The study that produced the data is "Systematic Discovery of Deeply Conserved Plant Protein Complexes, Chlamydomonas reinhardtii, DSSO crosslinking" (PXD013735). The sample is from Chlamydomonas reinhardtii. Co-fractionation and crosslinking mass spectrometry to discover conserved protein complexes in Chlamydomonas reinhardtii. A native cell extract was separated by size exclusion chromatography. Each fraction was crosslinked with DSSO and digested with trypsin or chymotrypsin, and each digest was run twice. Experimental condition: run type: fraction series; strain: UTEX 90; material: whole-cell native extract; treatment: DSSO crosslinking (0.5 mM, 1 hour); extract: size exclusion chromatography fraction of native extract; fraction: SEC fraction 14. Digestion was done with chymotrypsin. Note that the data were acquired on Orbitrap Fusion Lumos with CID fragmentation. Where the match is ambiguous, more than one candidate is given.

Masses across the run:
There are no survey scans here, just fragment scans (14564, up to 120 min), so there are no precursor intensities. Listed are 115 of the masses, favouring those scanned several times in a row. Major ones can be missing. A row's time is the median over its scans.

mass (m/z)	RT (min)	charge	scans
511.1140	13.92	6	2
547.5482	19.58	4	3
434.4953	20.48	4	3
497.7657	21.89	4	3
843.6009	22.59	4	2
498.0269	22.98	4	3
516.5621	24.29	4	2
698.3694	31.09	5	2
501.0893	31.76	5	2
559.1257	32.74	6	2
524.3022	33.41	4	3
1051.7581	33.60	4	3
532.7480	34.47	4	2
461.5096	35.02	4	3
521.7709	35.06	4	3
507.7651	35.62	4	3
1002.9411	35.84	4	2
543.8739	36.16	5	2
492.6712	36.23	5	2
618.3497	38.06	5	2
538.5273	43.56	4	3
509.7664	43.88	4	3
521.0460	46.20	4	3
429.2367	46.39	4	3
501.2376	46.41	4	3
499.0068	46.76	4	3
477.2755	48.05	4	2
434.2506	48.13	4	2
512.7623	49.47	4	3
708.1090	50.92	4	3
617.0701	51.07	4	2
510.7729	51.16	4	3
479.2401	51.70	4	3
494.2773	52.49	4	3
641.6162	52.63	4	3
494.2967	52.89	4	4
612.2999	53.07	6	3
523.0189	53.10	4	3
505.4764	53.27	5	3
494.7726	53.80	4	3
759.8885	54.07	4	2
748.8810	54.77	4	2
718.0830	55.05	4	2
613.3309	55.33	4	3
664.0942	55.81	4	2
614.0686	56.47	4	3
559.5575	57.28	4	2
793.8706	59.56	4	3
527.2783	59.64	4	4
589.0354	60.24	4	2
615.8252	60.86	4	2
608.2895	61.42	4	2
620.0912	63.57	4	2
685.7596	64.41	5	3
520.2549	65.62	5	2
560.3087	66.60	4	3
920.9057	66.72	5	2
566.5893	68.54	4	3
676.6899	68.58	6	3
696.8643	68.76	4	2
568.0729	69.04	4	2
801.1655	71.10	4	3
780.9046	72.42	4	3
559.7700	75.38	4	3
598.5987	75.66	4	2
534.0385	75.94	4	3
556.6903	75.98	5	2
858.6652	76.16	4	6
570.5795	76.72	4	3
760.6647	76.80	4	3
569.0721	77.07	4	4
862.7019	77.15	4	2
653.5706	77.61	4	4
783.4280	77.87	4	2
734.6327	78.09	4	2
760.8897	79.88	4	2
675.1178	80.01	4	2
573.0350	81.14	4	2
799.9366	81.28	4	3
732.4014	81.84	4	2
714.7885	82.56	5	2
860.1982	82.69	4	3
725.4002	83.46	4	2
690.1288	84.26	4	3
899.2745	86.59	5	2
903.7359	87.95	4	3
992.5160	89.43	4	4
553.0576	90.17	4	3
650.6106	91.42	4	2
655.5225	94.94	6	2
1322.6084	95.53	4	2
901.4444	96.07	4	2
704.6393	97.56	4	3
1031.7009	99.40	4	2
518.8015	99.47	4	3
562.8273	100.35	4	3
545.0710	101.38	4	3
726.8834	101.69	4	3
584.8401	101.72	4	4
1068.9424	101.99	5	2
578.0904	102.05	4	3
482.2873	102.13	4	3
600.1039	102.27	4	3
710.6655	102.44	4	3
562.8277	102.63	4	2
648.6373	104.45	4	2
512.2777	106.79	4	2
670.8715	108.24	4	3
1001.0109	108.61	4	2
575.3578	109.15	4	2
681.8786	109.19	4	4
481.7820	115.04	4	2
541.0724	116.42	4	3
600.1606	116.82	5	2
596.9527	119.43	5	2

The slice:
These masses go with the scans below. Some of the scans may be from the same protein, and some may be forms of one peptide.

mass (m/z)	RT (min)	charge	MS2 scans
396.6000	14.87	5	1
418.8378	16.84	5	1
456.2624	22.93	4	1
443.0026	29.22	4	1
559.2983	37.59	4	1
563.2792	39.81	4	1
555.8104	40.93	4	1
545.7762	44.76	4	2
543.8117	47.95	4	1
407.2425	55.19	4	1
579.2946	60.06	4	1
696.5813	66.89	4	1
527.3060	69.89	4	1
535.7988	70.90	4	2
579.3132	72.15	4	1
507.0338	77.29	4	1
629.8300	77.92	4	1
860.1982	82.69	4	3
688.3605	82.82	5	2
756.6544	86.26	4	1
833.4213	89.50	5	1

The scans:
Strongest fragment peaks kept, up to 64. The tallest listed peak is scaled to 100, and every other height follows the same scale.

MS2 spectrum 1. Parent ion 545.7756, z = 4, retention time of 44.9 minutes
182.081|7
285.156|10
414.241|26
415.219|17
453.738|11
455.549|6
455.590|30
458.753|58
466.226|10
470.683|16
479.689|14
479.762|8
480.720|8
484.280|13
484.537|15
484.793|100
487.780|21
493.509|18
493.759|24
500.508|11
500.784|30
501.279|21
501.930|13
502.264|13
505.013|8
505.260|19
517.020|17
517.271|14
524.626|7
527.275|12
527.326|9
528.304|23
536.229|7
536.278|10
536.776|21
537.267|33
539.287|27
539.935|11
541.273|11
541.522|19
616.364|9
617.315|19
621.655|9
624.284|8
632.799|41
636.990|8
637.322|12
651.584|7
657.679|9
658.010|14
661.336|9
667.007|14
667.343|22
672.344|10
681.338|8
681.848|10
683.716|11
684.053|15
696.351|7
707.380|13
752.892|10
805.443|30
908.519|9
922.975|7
Call: DRKTGNFQTTDLGRIASHY (confidence 90%)
Fragment ions: 182.081 is y1, 458.753 is y8^2, 617.315 is y11^2, 681.338 is y12^2, 636.990 is y17^3, 517.020 is y18^4, 501.279 is b4, 672.344 is b6, 632.799 is b11^2, 667.007 is b18^3, 624.284 is b11-17^2, 541.273 is precursor-18^4, 541.522 is precursor-17^4, 517.271 is y18^4 iso1, 637.322 is y17^3 iso1, 667.343 is b18^3 iso1

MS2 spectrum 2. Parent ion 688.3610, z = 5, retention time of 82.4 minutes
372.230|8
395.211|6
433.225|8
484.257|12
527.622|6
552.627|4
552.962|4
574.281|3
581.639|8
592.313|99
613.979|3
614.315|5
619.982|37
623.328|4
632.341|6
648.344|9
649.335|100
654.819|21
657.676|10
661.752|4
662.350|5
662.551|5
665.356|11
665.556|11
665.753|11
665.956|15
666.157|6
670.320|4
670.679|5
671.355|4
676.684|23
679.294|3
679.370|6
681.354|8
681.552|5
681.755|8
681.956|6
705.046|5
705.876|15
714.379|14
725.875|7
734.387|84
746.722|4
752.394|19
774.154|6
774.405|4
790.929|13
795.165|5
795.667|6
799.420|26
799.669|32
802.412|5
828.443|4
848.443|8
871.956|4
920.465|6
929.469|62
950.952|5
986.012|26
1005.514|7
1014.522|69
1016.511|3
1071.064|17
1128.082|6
Call: DKTSLRDIERAIQESDIGINPNNDGERIRL (confidence 90%)
Fragment ions: 372.230 is y6^2, 592.313 is y10^2, 395.211 is y10^3, 649.335 is y11^2, 433.225 is y11^3, 705.876 is y12^2, 734.387 is y13^2, 790.929 is y14^2, 527.622 is y14^3, 848.443 is y15^2, 665.356 is y29^5, 828.443 is b14^2, 552.627 is b14^3, 871.956 is b15^2, 581.639 is b15^3, 929.469 is b16^2, 619.982 is b16^3, 986.012 is b17^2, 657.676 is b17^3, 1014.522 is b18^2, 676.684 is b18^3, 1071.064 is b19^2, 714.379 is b19^3, 1128.082 is b20^2, 752.394 is b20^3, 725.875 is y13-17^2, 920.465 is b16-18^2, 1005.514 is b18-18^2, 552.962 is b14^3 iso1, 665.556 is y29^5 iso1, 665.753 is y29^5 iso2, 665.956 is y29^5 iso3

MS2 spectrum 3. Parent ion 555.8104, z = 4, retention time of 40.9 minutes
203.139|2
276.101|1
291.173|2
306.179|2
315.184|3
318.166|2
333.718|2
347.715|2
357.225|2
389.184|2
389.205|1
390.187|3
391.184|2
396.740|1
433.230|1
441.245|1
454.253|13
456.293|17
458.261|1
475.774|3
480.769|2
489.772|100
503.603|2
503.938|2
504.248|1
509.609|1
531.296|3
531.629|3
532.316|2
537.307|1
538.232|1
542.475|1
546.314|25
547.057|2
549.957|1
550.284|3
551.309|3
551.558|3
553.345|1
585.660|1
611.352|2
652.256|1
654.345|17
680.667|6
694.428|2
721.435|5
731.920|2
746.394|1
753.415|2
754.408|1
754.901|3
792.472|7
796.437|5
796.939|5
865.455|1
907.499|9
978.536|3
Call: VERVPIPVKESLDEPTAKVN (confidence 85%); alternatively something else (confidence 15%)
Fragment ions: 532.316 is y5, 315.184 is y6^2, 509.609 is y14^3, 291.173 is b5^2, 694.428 is b6, 347.715 is b6^2, 731.920 is b13^2, 796.437 is b14^2, 531.296 is b14^3, 611.352 is y6-18, 306.179 is y6-18^2, 754.901 is y14-18^2, 357.225 is a3, 551.309 is precursor-18^4, 551.558 is precursor-17^4, 531.629 is b14^3 iso1, 796.939 is b14^2 iso1

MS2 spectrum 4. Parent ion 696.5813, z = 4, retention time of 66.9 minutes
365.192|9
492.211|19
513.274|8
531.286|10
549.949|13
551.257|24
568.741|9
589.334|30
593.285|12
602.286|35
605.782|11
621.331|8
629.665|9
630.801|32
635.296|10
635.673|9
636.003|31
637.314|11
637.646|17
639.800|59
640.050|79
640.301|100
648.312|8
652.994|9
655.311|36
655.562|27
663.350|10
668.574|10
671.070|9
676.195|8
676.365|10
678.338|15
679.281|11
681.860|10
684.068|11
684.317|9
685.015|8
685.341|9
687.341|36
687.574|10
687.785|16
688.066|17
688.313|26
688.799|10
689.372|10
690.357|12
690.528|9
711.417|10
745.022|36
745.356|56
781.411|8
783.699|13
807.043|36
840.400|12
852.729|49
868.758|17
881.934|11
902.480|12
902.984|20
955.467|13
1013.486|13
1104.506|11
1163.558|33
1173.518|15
Call: NLHADAHDFDSHTSDLEEISRKVF (confidence 90%)
Fragment ions: 549.949 is y14^3, 881.934 is y15^2, 955.467 is y16^2, 637.314 is y16^3, 745.022 is y19^3, 807.043 is y21^3, 852.729 is y22^3, 639.800 is y22^4, 365.192 is b3, 551.257 is b5, 568.741 is b10^2, 637.646 is y16^3 iso1, 640.050 is y22^4 iso1, 640.301 is y22^4 iso2, 745.356 is y19^3 iso1

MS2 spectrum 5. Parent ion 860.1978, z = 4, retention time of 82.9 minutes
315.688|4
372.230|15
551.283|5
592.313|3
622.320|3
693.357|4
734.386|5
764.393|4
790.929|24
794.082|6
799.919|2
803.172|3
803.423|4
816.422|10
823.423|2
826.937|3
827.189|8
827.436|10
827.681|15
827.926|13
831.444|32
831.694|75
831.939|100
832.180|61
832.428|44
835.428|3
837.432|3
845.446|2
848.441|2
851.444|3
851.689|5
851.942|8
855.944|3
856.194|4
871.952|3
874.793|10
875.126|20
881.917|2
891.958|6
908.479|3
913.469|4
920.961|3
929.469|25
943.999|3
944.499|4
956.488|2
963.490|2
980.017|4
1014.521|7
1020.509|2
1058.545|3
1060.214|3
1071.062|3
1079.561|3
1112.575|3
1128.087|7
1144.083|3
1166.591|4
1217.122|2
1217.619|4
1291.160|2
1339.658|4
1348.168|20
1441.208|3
Same neutral mass as scan 2, in a different charge state and at about the same time. Shared peaks include that scan's b18^2, b19^2, b20^2, y6^2, y10^2, y13^2, y14^2 and y15^2.
Call: DKTSLRDIERAIQESDIGINPNNDGERIRL (confidence 90%)
Fragment ions: 372.230 is y6^2, 592.313 is y10^2, 734.386 is y13^2, 790.929 is y14^2, 848.441 is y15^2, 891.958 is y16^2, 956.488 is y17^2, 1020.509 is y18^2, 1112.575 is y20^2, 794.082 is y21^3, 874.793 is y23^3, 831.444 is y29^4, 816.422 is b7, 1058.545 is b9, 871.952 is b15^2, 929.469 is b16^2, 1014.521 is b18^2, 1071.062 is b19^2, 1128.087 is b20^2, 1348.168 is b24^2, 1441.208 is b26^2, 1166.591 is y10-17, 920.961 is b16-17^2, 1339.658 is b24-17^2, 855.944 is precursor-17^4, 831.694 is y29^4 iso1, 831.939 is y29^4 iso2, 856.194 is precursor-17^4 iso1, 875.126 is y23^3 iso1

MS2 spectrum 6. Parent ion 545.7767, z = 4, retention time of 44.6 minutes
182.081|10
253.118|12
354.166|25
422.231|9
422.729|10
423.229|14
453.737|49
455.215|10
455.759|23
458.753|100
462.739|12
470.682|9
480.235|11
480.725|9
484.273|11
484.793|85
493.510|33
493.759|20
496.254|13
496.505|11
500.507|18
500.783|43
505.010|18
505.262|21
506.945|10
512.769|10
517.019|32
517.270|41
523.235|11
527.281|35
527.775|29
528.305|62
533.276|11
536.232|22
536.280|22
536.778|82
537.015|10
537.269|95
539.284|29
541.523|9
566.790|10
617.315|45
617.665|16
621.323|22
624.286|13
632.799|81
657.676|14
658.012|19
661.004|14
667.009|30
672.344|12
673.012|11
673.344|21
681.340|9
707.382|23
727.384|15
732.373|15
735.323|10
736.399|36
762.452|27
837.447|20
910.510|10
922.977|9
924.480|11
The same precursor as scan 1 and at about the same time. Shared peaks include scan 1's b6, b11^2, b18^3, y1, y8^2, y11^2, y12^2 and y18^4.
Call: DRKTGNFQTTDLGRIASHY (confidence 90%)
Fragment ions: 182.081 is y1, 458.753 is y8^2, 566.790 is y10^2, 617.315 is y11^2, 681.340 is y12^2, 517.019 is y18^4, 672.344 is b6, 632.799 is b11^2, 621.323 is b17^3, 667.009 is b18^3, 624.286 is b11-17^2, 541.523 is precursor-17^4, 517.270 is y18^4 iso1

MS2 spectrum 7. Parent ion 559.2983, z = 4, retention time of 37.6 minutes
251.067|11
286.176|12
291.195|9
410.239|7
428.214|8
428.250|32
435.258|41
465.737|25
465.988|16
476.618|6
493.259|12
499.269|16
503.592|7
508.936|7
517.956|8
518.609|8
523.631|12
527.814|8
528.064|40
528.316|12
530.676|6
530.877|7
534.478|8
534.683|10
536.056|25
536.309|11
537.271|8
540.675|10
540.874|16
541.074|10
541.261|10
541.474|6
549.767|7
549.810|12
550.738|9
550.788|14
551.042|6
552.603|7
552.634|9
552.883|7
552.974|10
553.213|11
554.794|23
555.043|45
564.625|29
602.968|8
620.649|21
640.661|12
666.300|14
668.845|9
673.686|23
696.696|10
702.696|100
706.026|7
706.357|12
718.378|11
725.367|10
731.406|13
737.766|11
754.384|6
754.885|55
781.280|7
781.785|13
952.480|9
Call: KSVIDAGQVARKTVDAC(cam)RPY (confidence 90%)
Fragment ions: 666.300 is y5, 668.845 is y11^2, 718.378 is y12^2, 564.625 is y15^3, 602.968 is y16^3, 640.661 is y17^3, 673.686 is y18^3, 702.696 is y19^3, 523.631 is b15^3, 554.794 is precursor-18^4, 555.043 is precursor-17^4

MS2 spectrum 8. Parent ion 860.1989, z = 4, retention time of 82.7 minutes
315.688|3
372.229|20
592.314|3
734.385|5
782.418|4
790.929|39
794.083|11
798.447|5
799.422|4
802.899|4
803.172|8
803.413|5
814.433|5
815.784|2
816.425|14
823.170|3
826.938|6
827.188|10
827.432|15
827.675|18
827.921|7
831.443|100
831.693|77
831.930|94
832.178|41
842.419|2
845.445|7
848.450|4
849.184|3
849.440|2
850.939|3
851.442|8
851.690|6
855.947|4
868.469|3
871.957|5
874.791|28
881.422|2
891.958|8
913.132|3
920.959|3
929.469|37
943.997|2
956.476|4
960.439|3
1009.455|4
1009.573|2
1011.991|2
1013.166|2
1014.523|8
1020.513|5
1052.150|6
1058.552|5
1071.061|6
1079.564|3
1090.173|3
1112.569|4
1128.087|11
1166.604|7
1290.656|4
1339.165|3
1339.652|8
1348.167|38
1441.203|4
Same neutral mass as scan 2, in a different charge state and at about the same time. Shared peaks include scan 2's b18^2, b19^2, b20^2, y6^2, y10^2, y13^2, y14^2 and y15^2.
Call: DKTSLRDIERAIQESDIGINPNNDGERIRL (confidence 99%)
Fragment ions: 372.229 is y6^2, 592.314 is y10^2, 734.385 is y13^2, 790.929 is y14^2, 848.450 is y15^2, 891.958 is y16^2, 956.476 is y17^2, 1020.513 is y18^2, 1112.569 is y20^2, 794.083 is y21^3, 874.791 is y23^3, 913.132 is y24^3, 799.422 is y28^4, 831.443 is y29^4, 816.425 is b7, 1058.552 is b9, 871.957 is b15^2, 929.469 is b16^2, 1014.523 is b18^2, 1071.061 is b19^2, 1128.087 is b20^2, 1290.656 is b23^2, 1348.167 is b24^2, 1441.203 is b26^2, 1013.166 is b27^3, 1166.604 is y10-17, 782.418 is y14-17^2, 1011.991 is y18-17^2, 920.959 is b16-17^2, 1339.165 is b24-18^2, 1339.652 is b24-17^2, 855.947 is precursor-17^4, 831.693 is y29^4 iso1

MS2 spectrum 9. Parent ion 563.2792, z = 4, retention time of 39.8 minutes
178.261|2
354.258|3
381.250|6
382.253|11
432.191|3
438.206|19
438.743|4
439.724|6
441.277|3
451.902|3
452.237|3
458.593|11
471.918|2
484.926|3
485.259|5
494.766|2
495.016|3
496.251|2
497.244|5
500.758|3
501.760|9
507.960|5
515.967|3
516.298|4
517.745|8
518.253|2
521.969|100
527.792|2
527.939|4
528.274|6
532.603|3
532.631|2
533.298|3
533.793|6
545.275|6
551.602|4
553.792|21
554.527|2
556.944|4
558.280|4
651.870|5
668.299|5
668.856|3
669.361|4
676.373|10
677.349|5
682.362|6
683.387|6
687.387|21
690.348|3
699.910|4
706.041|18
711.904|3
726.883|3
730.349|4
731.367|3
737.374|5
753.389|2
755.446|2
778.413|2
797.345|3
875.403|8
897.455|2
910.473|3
Call: TNAIHLAKNNFEVENERSY selected as M+1 (confidence 35%); alternatively something else (confidence 65%)
Fragment ions: 668.299 is y5, 797.345 is y6, 677.349 is b12^2, 451.902 is b12^3, 726.883 is b13^2, 484.926 is b13^3, 527.939 is b14^3, 452.237 is b12^3 iso1, 485.259 is b13^3 iso1, 528.274 is b14^3 iso1

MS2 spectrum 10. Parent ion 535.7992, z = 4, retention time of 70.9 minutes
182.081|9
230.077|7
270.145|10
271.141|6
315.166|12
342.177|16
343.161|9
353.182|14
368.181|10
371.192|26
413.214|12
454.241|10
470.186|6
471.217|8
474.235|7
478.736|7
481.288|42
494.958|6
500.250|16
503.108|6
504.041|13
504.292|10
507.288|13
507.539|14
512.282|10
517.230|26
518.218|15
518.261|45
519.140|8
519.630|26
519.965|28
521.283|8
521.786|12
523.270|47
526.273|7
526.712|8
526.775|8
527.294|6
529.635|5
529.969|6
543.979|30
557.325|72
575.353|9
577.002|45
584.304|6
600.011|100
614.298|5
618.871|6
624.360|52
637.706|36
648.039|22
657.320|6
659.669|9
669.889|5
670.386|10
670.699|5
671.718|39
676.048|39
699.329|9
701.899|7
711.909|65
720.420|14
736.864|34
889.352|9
Call: GGDLQLDQREVVRDSVKLL (confidence 90%)
Fragment ions: 481.288 is y12^3, 519.630 is y13^3, 557.325 is y14^3, 600.011 is y15^3, 637.706 is y16^3, 676.048 is y17^3, 507.288 is y17^4, 230.077 is b3, 343.161 is b4, 471.217 is b5, 584.304 is b6, 699.329 is b7, 315.166 is a4, 507.539 is y17^4 iso1, 519.965 is y13^3 iso1

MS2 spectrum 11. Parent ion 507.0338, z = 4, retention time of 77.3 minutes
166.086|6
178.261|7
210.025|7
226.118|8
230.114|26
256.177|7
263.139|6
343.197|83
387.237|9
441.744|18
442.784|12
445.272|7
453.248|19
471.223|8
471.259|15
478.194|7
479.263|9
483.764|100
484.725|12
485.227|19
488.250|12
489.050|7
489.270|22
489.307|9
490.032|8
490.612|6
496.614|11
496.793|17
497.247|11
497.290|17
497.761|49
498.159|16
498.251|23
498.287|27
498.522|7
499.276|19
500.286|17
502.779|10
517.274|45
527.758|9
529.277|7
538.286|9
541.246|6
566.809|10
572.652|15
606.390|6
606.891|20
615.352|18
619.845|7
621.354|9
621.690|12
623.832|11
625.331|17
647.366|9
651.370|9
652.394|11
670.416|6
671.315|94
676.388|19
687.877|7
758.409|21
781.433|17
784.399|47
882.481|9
Call: HVRIPSIDDVNKLLDKY (confidence 90%)
Fragment ions: 538.286 is y4, 651.370 is y5, 496.793 is y8^2, 517.274 is b9^2, 566.809 is b10^2, 623.832 is b11^2, 687.877 is b12^2, 496.614 is b13^3, 572.652 is b15^3, 615.352 is b16^3, 502.779 is precursor-17^4, 497.290 is y8^2 iso1

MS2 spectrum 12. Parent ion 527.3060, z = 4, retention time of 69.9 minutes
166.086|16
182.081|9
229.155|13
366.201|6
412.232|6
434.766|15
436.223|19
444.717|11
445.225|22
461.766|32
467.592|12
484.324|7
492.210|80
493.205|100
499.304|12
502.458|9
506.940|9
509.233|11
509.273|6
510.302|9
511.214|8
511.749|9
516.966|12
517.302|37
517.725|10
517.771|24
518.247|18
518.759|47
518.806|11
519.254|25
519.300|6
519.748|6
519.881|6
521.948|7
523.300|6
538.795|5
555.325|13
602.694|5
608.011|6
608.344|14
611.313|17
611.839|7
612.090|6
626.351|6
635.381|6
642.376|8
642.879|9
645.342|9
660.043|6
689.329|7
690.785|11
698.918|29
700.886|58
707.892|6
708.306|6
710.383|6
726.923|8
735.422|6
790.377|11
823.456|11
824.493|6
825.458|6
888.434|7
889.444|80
Call: KGVPNDVLVKLEKRDLPW (confidence 90%)
Fragment ions: 642.376 is y10^2, 698.918 is y11^2, 499.304 is y12^3, 608.011 is y15^3, 660.043 is y17^3, 611.313 is b6, 710.383 is b7, 412.232 is b8^2, 461.766 is b9^2, 517.302 is b10-17^2, 642.879 is y10^2 iso1

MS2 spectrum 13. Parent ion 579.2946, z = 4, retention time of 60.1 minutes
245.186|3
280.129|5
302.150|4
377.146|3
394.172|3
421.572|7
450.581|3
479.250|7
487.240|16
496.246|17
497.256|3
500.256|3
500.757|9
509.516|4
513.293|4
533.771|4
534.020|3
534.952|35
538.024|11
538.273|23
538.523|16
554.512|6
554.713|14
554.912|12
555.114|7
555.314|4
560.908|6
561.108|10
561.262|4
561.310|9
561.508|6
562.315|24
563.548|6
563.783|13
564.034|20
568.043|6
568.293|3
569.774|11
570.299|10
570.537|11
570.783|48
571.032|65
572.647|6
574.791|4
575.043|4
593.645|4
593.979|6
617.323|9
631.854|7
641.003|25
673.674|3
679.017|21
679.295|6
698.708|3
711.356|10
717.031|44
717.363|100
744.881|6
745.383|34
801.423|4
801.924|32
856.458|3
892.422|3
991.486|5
Call: RQLFHPEQLISGKEDAANNF (confidence 35%); alternatively something else (confidence 65%)
Fragment ions: 280.129 is y2, 394.172 is y3, 631.854 is b10^2, 421.572 is b10^3, 450.581 is b11^3, 593.645 is b15^3, 617.323 is b16^3, 641.003 is b17^3, 679.017 is b18^3, 717.031 is b19^3, 377.146 is y3-17, 574.791 is precursor-18^4, 575.043 is precursor-17^4, 593.979 is b15^3 iso1, 717.363 is b19^3 iso1

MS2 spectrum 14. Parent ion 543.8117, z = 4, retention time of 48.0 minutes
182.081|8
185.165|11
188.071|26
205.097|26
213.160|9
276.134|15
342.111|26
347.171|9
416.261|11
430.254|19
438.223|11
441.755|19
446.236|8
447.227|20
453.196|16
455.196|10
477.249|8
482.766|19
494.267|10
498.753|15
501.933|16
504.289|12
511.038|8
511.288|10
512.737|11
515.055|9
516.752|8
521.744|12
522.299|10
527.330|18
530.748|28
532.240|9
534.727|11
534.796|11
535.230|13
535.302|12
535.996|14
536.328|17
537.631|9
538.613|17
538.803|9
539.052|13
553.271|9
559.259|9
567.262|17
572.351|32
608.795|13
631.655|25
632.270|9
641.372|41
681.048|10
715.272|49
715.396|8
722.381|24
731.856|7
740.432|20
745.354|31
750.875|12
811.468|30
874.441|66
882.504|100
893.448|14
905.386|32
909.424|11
Call: DASRHPDVVAGIKTPRQVLL (confidence 45%); alternatively something else (confidence 55%)
Fragment ions: 535.996 is y15^3, 515.055 is y19^4, 567.262 is b5, 553.271 is b11^2, 681.048 is b19^3, 536.328 is y15^3 iso1

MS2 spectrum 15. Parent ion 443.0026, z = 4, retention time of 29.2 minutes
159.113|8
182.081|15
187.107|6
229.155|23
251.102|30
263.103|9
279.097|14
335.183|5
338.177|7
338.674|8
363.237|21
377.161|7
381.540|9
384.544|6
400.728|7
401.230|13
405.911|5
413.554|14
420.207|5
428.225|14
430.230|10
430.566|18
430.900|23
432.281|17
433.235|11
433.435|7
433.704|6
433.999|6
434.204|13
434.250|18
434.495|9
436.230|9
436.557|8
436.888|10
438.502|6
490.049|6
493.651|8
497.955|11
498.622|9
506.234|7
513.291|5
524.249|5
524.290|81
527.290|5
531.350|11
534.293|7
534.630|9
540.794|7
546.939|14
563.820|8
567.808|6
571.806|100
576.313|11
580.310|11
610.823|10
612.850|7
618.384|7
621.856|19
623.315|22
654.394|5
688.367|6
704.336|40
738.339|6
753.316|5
Call: RGDVVPKDVNASVATIK (confidence 90%)
Fragment ions: 432.281 is y4, 531.350 is y5, 618.384 is y6, 621.856 is y12^2, 428.225 is b4, 527.290 is b5, 540.794 is b10^2, 576.313 is b11^2, 384.544 is b11^3, 413.554 is b12^3, 612.850 is y12-18^2, 610.823 is b12-18^2, 438.502 is precursor-18^4

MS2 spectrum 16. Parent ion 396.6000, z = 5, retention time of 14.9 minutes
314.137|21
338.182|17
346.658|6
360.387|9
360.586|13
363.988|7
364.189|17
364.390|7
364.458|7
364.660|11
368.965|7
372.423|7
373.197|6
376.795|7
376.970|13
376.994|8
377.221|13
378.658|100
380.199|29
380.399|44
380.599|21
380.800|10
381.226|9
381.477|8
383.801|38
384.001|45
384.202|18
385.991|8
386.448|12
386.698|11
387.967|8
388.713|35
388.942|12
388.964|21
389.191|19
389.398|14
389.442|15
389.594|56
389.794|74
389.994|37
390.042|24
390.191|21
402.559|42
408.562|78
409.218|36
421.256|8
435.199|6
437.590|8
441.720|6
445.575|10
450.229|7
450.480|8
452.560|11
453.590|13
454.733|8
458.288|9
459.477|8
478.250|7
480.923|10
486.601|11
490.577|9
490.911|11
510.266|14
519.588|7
Call: RM(ox)AHDELKKTENTARY (confidence 90%)
Fragment ions: 338.182 is y2, 409.218 is y3, 510.266 is y4, 408.562 is y10^3, 314.137 is b5^2, 378.658 is b6^2, 435.199 is b7^2, 452.560 is b11^3, 490.577 is b12^3, 383.801 is precursor-64^5, 384.001 is precursor-64^5 iso1, 384.202 is precursor-64^5 iso2, 490.911 is b12^3 iso1

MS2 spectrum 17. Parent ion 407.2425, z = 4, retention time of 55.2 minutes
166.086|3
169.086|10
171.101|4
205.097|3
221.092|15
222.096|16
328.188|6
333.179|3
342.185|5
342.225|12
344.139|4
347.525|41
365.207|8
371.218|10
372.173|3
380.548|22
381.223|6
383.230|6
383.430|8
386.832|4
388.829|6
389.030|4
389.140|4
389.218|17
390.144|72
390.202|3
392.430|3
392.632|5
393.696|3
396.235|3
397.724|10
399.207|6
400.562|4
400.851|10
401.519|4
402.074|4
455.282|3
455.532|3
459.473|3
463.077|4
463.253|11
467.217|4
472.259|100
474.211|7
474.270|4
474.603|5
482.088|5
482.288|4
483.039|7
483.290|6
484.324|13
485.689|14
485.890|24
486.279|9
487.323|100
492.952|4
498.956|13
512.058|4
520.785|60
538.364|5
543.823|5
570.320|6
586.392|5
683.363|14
Call: AGHQIHVSLPVNKLL (confidence 90%)
Fragment ions: 487.323 is y4, 586.392 is y5, 342.225 is y6^2, 472.259 is b9^2, 520.785 is b10^2, 347.525 is b10^3, 570.320 is b11^2, 380.548 is b11^3, 498.956 is b14^3, 463.253 is b9-18^2

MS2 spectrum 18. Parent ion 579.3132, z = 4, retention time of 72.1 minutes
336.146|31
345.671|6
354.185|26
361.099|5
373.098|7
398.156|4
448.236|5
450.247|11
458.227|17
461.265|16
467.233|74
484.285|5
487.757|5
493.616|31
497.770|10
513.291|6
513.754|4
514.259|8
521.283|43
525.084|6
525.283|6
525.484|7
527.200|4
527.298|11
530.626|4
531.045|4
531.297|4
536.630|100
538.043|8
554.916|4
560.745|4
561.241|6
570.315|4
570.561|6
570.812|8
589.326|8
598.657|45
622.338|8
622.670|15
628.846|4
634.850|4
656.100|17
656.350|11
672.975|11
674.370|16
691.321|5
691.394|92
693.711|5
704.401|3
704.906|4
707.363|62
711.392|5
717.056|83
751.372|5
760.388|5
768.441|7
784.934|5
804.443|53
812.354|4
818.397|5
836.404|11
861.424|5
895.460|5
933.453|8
Call: ADNEKLRKIAELPEWARGAF (confidence 90%)
Fragment ions: 450.247 is y4, 521.283 is y5, 707.363 is y6, 354.185 is y6^2, 836.404 is y7, 933.453 is y8, 467.233 is y8^2, 634.850 is b11^2, 691.394 is b12^2, 461.265 is b12^3, 493.616 is b13^3, 804.443 is b14^2, 536.630 is b14^3, 598.657 is b15^3, 622.338 is b16^3, 674.370 is b17^3, 717.056 is b19^3, 345.671 is y6-17^2, 818.397 is y7-18, 458.227 is y8-18^2, 622.670 is b16^3 iso1

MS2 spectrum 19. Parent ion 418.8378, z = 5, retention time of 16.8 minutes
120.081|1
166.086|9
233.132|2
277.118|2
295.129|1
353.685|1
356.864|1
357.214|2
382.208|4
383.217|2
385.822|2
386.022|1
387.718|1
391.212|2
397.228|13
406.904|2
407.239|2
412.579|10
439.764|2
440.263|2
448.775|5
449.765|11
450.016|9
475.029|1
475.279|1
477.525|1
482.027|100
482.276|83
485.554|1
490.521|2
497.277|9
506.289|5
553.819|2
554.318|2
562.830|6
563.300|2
Call: none found

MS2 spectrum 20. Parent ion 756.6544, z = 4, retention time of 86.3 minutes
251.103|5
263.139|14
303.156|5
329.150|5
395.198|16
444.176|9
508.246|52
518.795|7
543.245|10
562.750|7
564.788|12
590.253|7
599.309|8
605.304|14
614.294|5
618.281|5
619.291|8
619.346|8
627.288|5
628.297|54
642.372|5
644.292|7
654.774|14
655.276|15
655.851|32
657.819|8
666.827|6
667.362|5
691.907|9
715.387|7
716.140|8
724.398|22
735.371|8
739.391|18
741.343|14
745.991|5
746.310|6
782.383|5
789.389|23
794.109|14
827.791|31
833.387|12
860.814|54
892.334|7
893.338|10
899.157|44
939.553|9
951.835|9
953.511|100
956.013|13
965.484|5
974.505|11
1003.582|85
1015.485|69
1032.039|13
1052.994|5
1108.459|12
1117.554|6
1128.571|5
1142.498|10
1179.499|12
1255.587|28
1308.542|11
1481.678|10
Call: AVVGDGFNTIRTGRANPAILDKITVDYF (confidence 90%)
Fragment ions: 329.150 is y2, 444.176 is y3, 543.245 is y4, 644.292 is y5, 951.835 is y26^3, 956.013 is b19^2, 794.109 is b23^3, 827.791 is b24^3, 860.814 is b25^3, 899.157 is b26^3, 953.511 is b27^3

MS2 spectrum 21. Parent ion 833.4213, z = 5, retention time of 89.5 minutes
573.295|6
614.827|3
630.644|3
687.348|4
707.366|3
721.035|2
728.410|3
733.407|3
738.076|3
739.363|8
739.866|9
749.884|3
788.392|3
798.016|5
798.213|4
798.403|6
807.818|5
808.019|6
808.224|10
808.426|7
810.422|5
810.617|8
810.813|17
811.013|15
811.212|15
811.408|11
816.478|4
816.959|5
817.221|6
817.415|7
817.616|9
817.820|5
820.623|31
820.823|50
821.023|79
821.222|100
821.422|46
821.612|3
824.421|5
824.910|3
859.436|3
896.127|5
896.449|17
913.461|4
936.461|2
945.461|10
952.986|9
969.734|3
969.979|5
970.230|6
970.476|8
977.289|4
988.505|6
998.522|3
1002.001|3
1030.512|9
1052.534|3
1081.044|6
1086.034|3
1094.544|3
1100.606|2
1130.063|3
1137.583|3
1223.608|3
Call: DYNNM(ox)LRRGIIDAVSGIAQGLGDDM(ox)VKNTPAGAASRDRL (confidence 90%)
Fragment ions: 614.827 is y12^2, 728.410 is y14^2, 859.436 is y16^2, 573.295 is y16^3, 945.461 is y18^2, 630.644 is y18^3, 1002.001 is y19^2, 1030.512 is y20^2, 687.348 is y20^3, 1094.544 is y21^2, 1130.063 is y22^2, 810.422 is y24^3, 896.127 is y27^3, 739.363 is b12^2, 824.421 is b14^2, 896.449 is b16^2, 952.986 is b17^2, 988.505 is b18^2, 1052.534 is b19^2, 1081.044 is b20^2, 721.035 is b20^3, 1137.583 is b21^2, 1223.608 is b23^2, 936.461 is b26^3, 913.461 is y18-64^2, 998.522 is y20-64^2, 1086.034 is y21-17^2, 820.623 is precursor-64^5, 739.866 is b12^2 iso1, 820.823 is precursor-64^5 iso1, 821.023 is precursor-64^5 iso2, 821.222 is precursor-64^5 iso3

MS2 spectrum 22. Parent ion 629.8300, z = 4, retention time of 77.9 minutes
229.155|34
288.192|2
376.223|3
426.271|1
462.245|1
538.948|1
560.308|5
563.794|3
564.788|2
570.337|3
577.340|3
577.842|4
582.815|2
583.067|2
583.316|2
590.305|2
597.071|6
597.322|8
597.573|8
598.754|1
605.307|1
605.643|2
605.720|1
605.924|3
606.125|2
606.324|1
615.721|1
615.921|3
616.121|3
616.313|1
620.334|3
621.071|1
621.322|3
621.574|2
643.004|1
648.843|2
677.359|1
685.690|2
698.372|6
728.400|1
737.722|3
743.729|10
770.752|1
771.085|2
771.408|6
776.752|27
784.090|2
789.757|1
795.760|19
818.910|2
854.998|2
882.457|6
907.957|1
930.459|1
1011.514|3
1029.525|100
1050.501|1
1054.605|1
Call: QKKLNDVADVNQIM(ox)AEIQRTW (confidence 90%)
Fragment ions: 462.245 is y3, 590.305 is y4, 1050.501 is y8, 677.359 is b12^2, 605.307 is b16^3, 643.004 is b17^3, 685.690 is b18^3, 737.722 is b19^3, 771.408 is b20^3, 605.643 is b16^3 iso1

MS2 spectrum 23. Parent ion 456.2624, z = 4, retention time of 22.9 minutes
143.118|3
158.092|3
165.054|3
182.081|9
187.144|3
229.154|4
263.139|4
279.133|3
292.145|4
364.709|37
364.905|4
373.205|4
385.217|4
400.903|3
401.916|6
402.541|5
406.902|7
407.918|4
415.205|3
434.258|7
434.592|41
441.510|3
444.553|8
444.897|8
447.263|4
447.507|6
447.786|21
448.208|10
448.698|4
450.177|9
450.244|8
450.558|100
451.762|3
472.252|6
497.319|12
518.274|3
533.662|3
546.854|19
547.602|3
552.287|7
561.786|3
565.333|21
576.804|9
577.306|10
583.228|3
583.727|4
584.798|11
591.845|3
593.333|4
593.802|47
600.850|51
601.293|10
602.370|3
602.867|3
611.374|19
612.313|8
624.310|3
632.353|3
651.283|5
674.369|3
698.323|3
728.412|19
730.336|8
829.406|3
Call: RLDSEEVVPGRRPKAL (confidence 90%)
Fragment ions: 447.786 is y8^2, 497.319 is y9^2, 546.854 is y10^2, 364.905 is y10^3, 611.374 is y11^2, 407.918 is y11^3, 385.217 is b3, 472.252 is b4, 601.293 is b5, 730.336 is b6, 829.406 is b7, 415.205 is b7^2, 602.370 is y11-18^2, 602.867 is y11-17^2, 292.145 is b5-18^2, 451.762 is precursor-18^4

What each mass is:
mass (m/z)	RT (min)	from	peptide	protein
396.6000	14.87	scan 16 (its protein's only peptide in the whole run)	RM(ox)AHDELKKTENTARY	PCI domain-containing protein (A0A2K3DRR8) (rests on one peptide)
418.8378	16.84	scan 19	unknown	-
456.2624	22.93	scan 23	RLDSEEVVPGRRPKAL	ODA11
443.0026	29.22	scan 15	RGDVVPKDVNASVATIK	TUBA2 (or a close relative)
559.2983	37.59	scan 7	KSVIDAGQVARKTVDAC(cam)RPY	ODA11
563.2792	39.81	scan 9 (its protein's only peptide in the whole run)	TNAIHLAKNNFEVENERSY selected as M+1 (only a guess)	Importin N-terminal domain-containing protein (A0A2K3E702), if the peptide is right (rests on one peptide)
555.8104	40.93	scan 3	VERVPIPVKESLDEPTAKVN	Uncharacterized protein (A0A2K3CS00)
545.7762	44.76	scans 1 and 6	DRKTGNFQTTDLGRIASHY	Uncharacterized protein (A0A2K3CS00)
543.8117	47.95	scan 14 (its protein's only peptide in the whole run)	DASRHPDVVAGIKTPRQVLL (only a guess)	EF-hand domain-containing protein (A0A2K3DYQ5), if the peptide is right (rests on one peptide)
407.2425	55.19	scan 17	AGHQIHVSLPVNKLL	psaA
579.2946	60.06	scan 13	RQLFHPEQLISGKEDAANNF (only a guess)	TUBA2 (or a close relative), if the peptide is right
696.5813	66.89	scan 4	NLHADAHDFDSHTSDLEEISRKVF	psaA
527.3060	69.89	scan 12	KGVPNDVLVKLEKRDLPW	Uncharacterized protein (A0A2K3CS00)
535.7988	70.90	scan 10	GGDLQLDQREVVRDSVKLL	Uncharacterized protein (A0A2K3CS00)
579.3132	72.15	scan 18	ADNEKLRKIAELPEWARGAF	Uncharacterized protein (A0A2K3CS00)
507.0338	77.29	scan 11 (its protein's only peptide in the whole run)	HVRIPSIDDVNKLLDKY	EF-hand domain-containing protein (A8I3M2) (rests on one peptide)
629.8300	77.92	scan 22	QKKLNDVADVNQIM(ox)AEIQRTW	ODA11
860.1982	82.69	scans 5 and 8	DKTSLRDIERAIQESDIGINPNNDGERIRL	Ribosome-recycling factor, chloroplastic (A0A2K3DW10)
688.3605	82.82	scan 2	DKTSLRDIERAIQESDIGINPNNDGERIRL	Ribosome-recycling factor, chloroplastic (A0A2K3DW10)
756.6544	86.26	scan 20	AVVGDGFNTIRTGRANPAILDKITVDYF	Ribosome-recycling factor, chloroplastic (A0A2K3DW10)
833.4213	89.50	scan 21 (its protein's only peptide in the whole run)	DYNNM(ox)LRRGIIDAVSGIAQGLGDDM(ox)VKNTPAGAASRDRL	Importin N-terminal domain-containing protein (A0A2K3E702) (rests on one peptide)

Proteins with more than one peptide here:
- Scans 1, 3, 6, 10, 12 and 18: 5 peptides of Uncharacterized protein (CHLRE_17g744147v5, A0A2K3CS00). These scans cover residues 471-490, 989-1007, 1057-1076, 1149-1166 and 1928-1946 of its 2168 residues.
- Scans 2, 5, 8 and 20: 2 peptides of Ribosome-recycling factor, chloroplastic (CHLRE_03g156050v5, A0A2K3DW10). These scans cover residues 106-133 and 159-188 of its 269 residues.
- Scans 4 and 17: 2 peptides of Photosystem I P700 chlorophyll a apoprotein A1 (psaA, P12154). These scans cover residues 51-74 and 214-228 of its 751 residues.
- Scans 7, 22 and 23: 3 peptides of Dynein alpha chain, flagellar outer arm (ODA11, Q39610). These scans cover residues 1348-1368, 1489-1504 and 3118-3137 of its 4499 residues.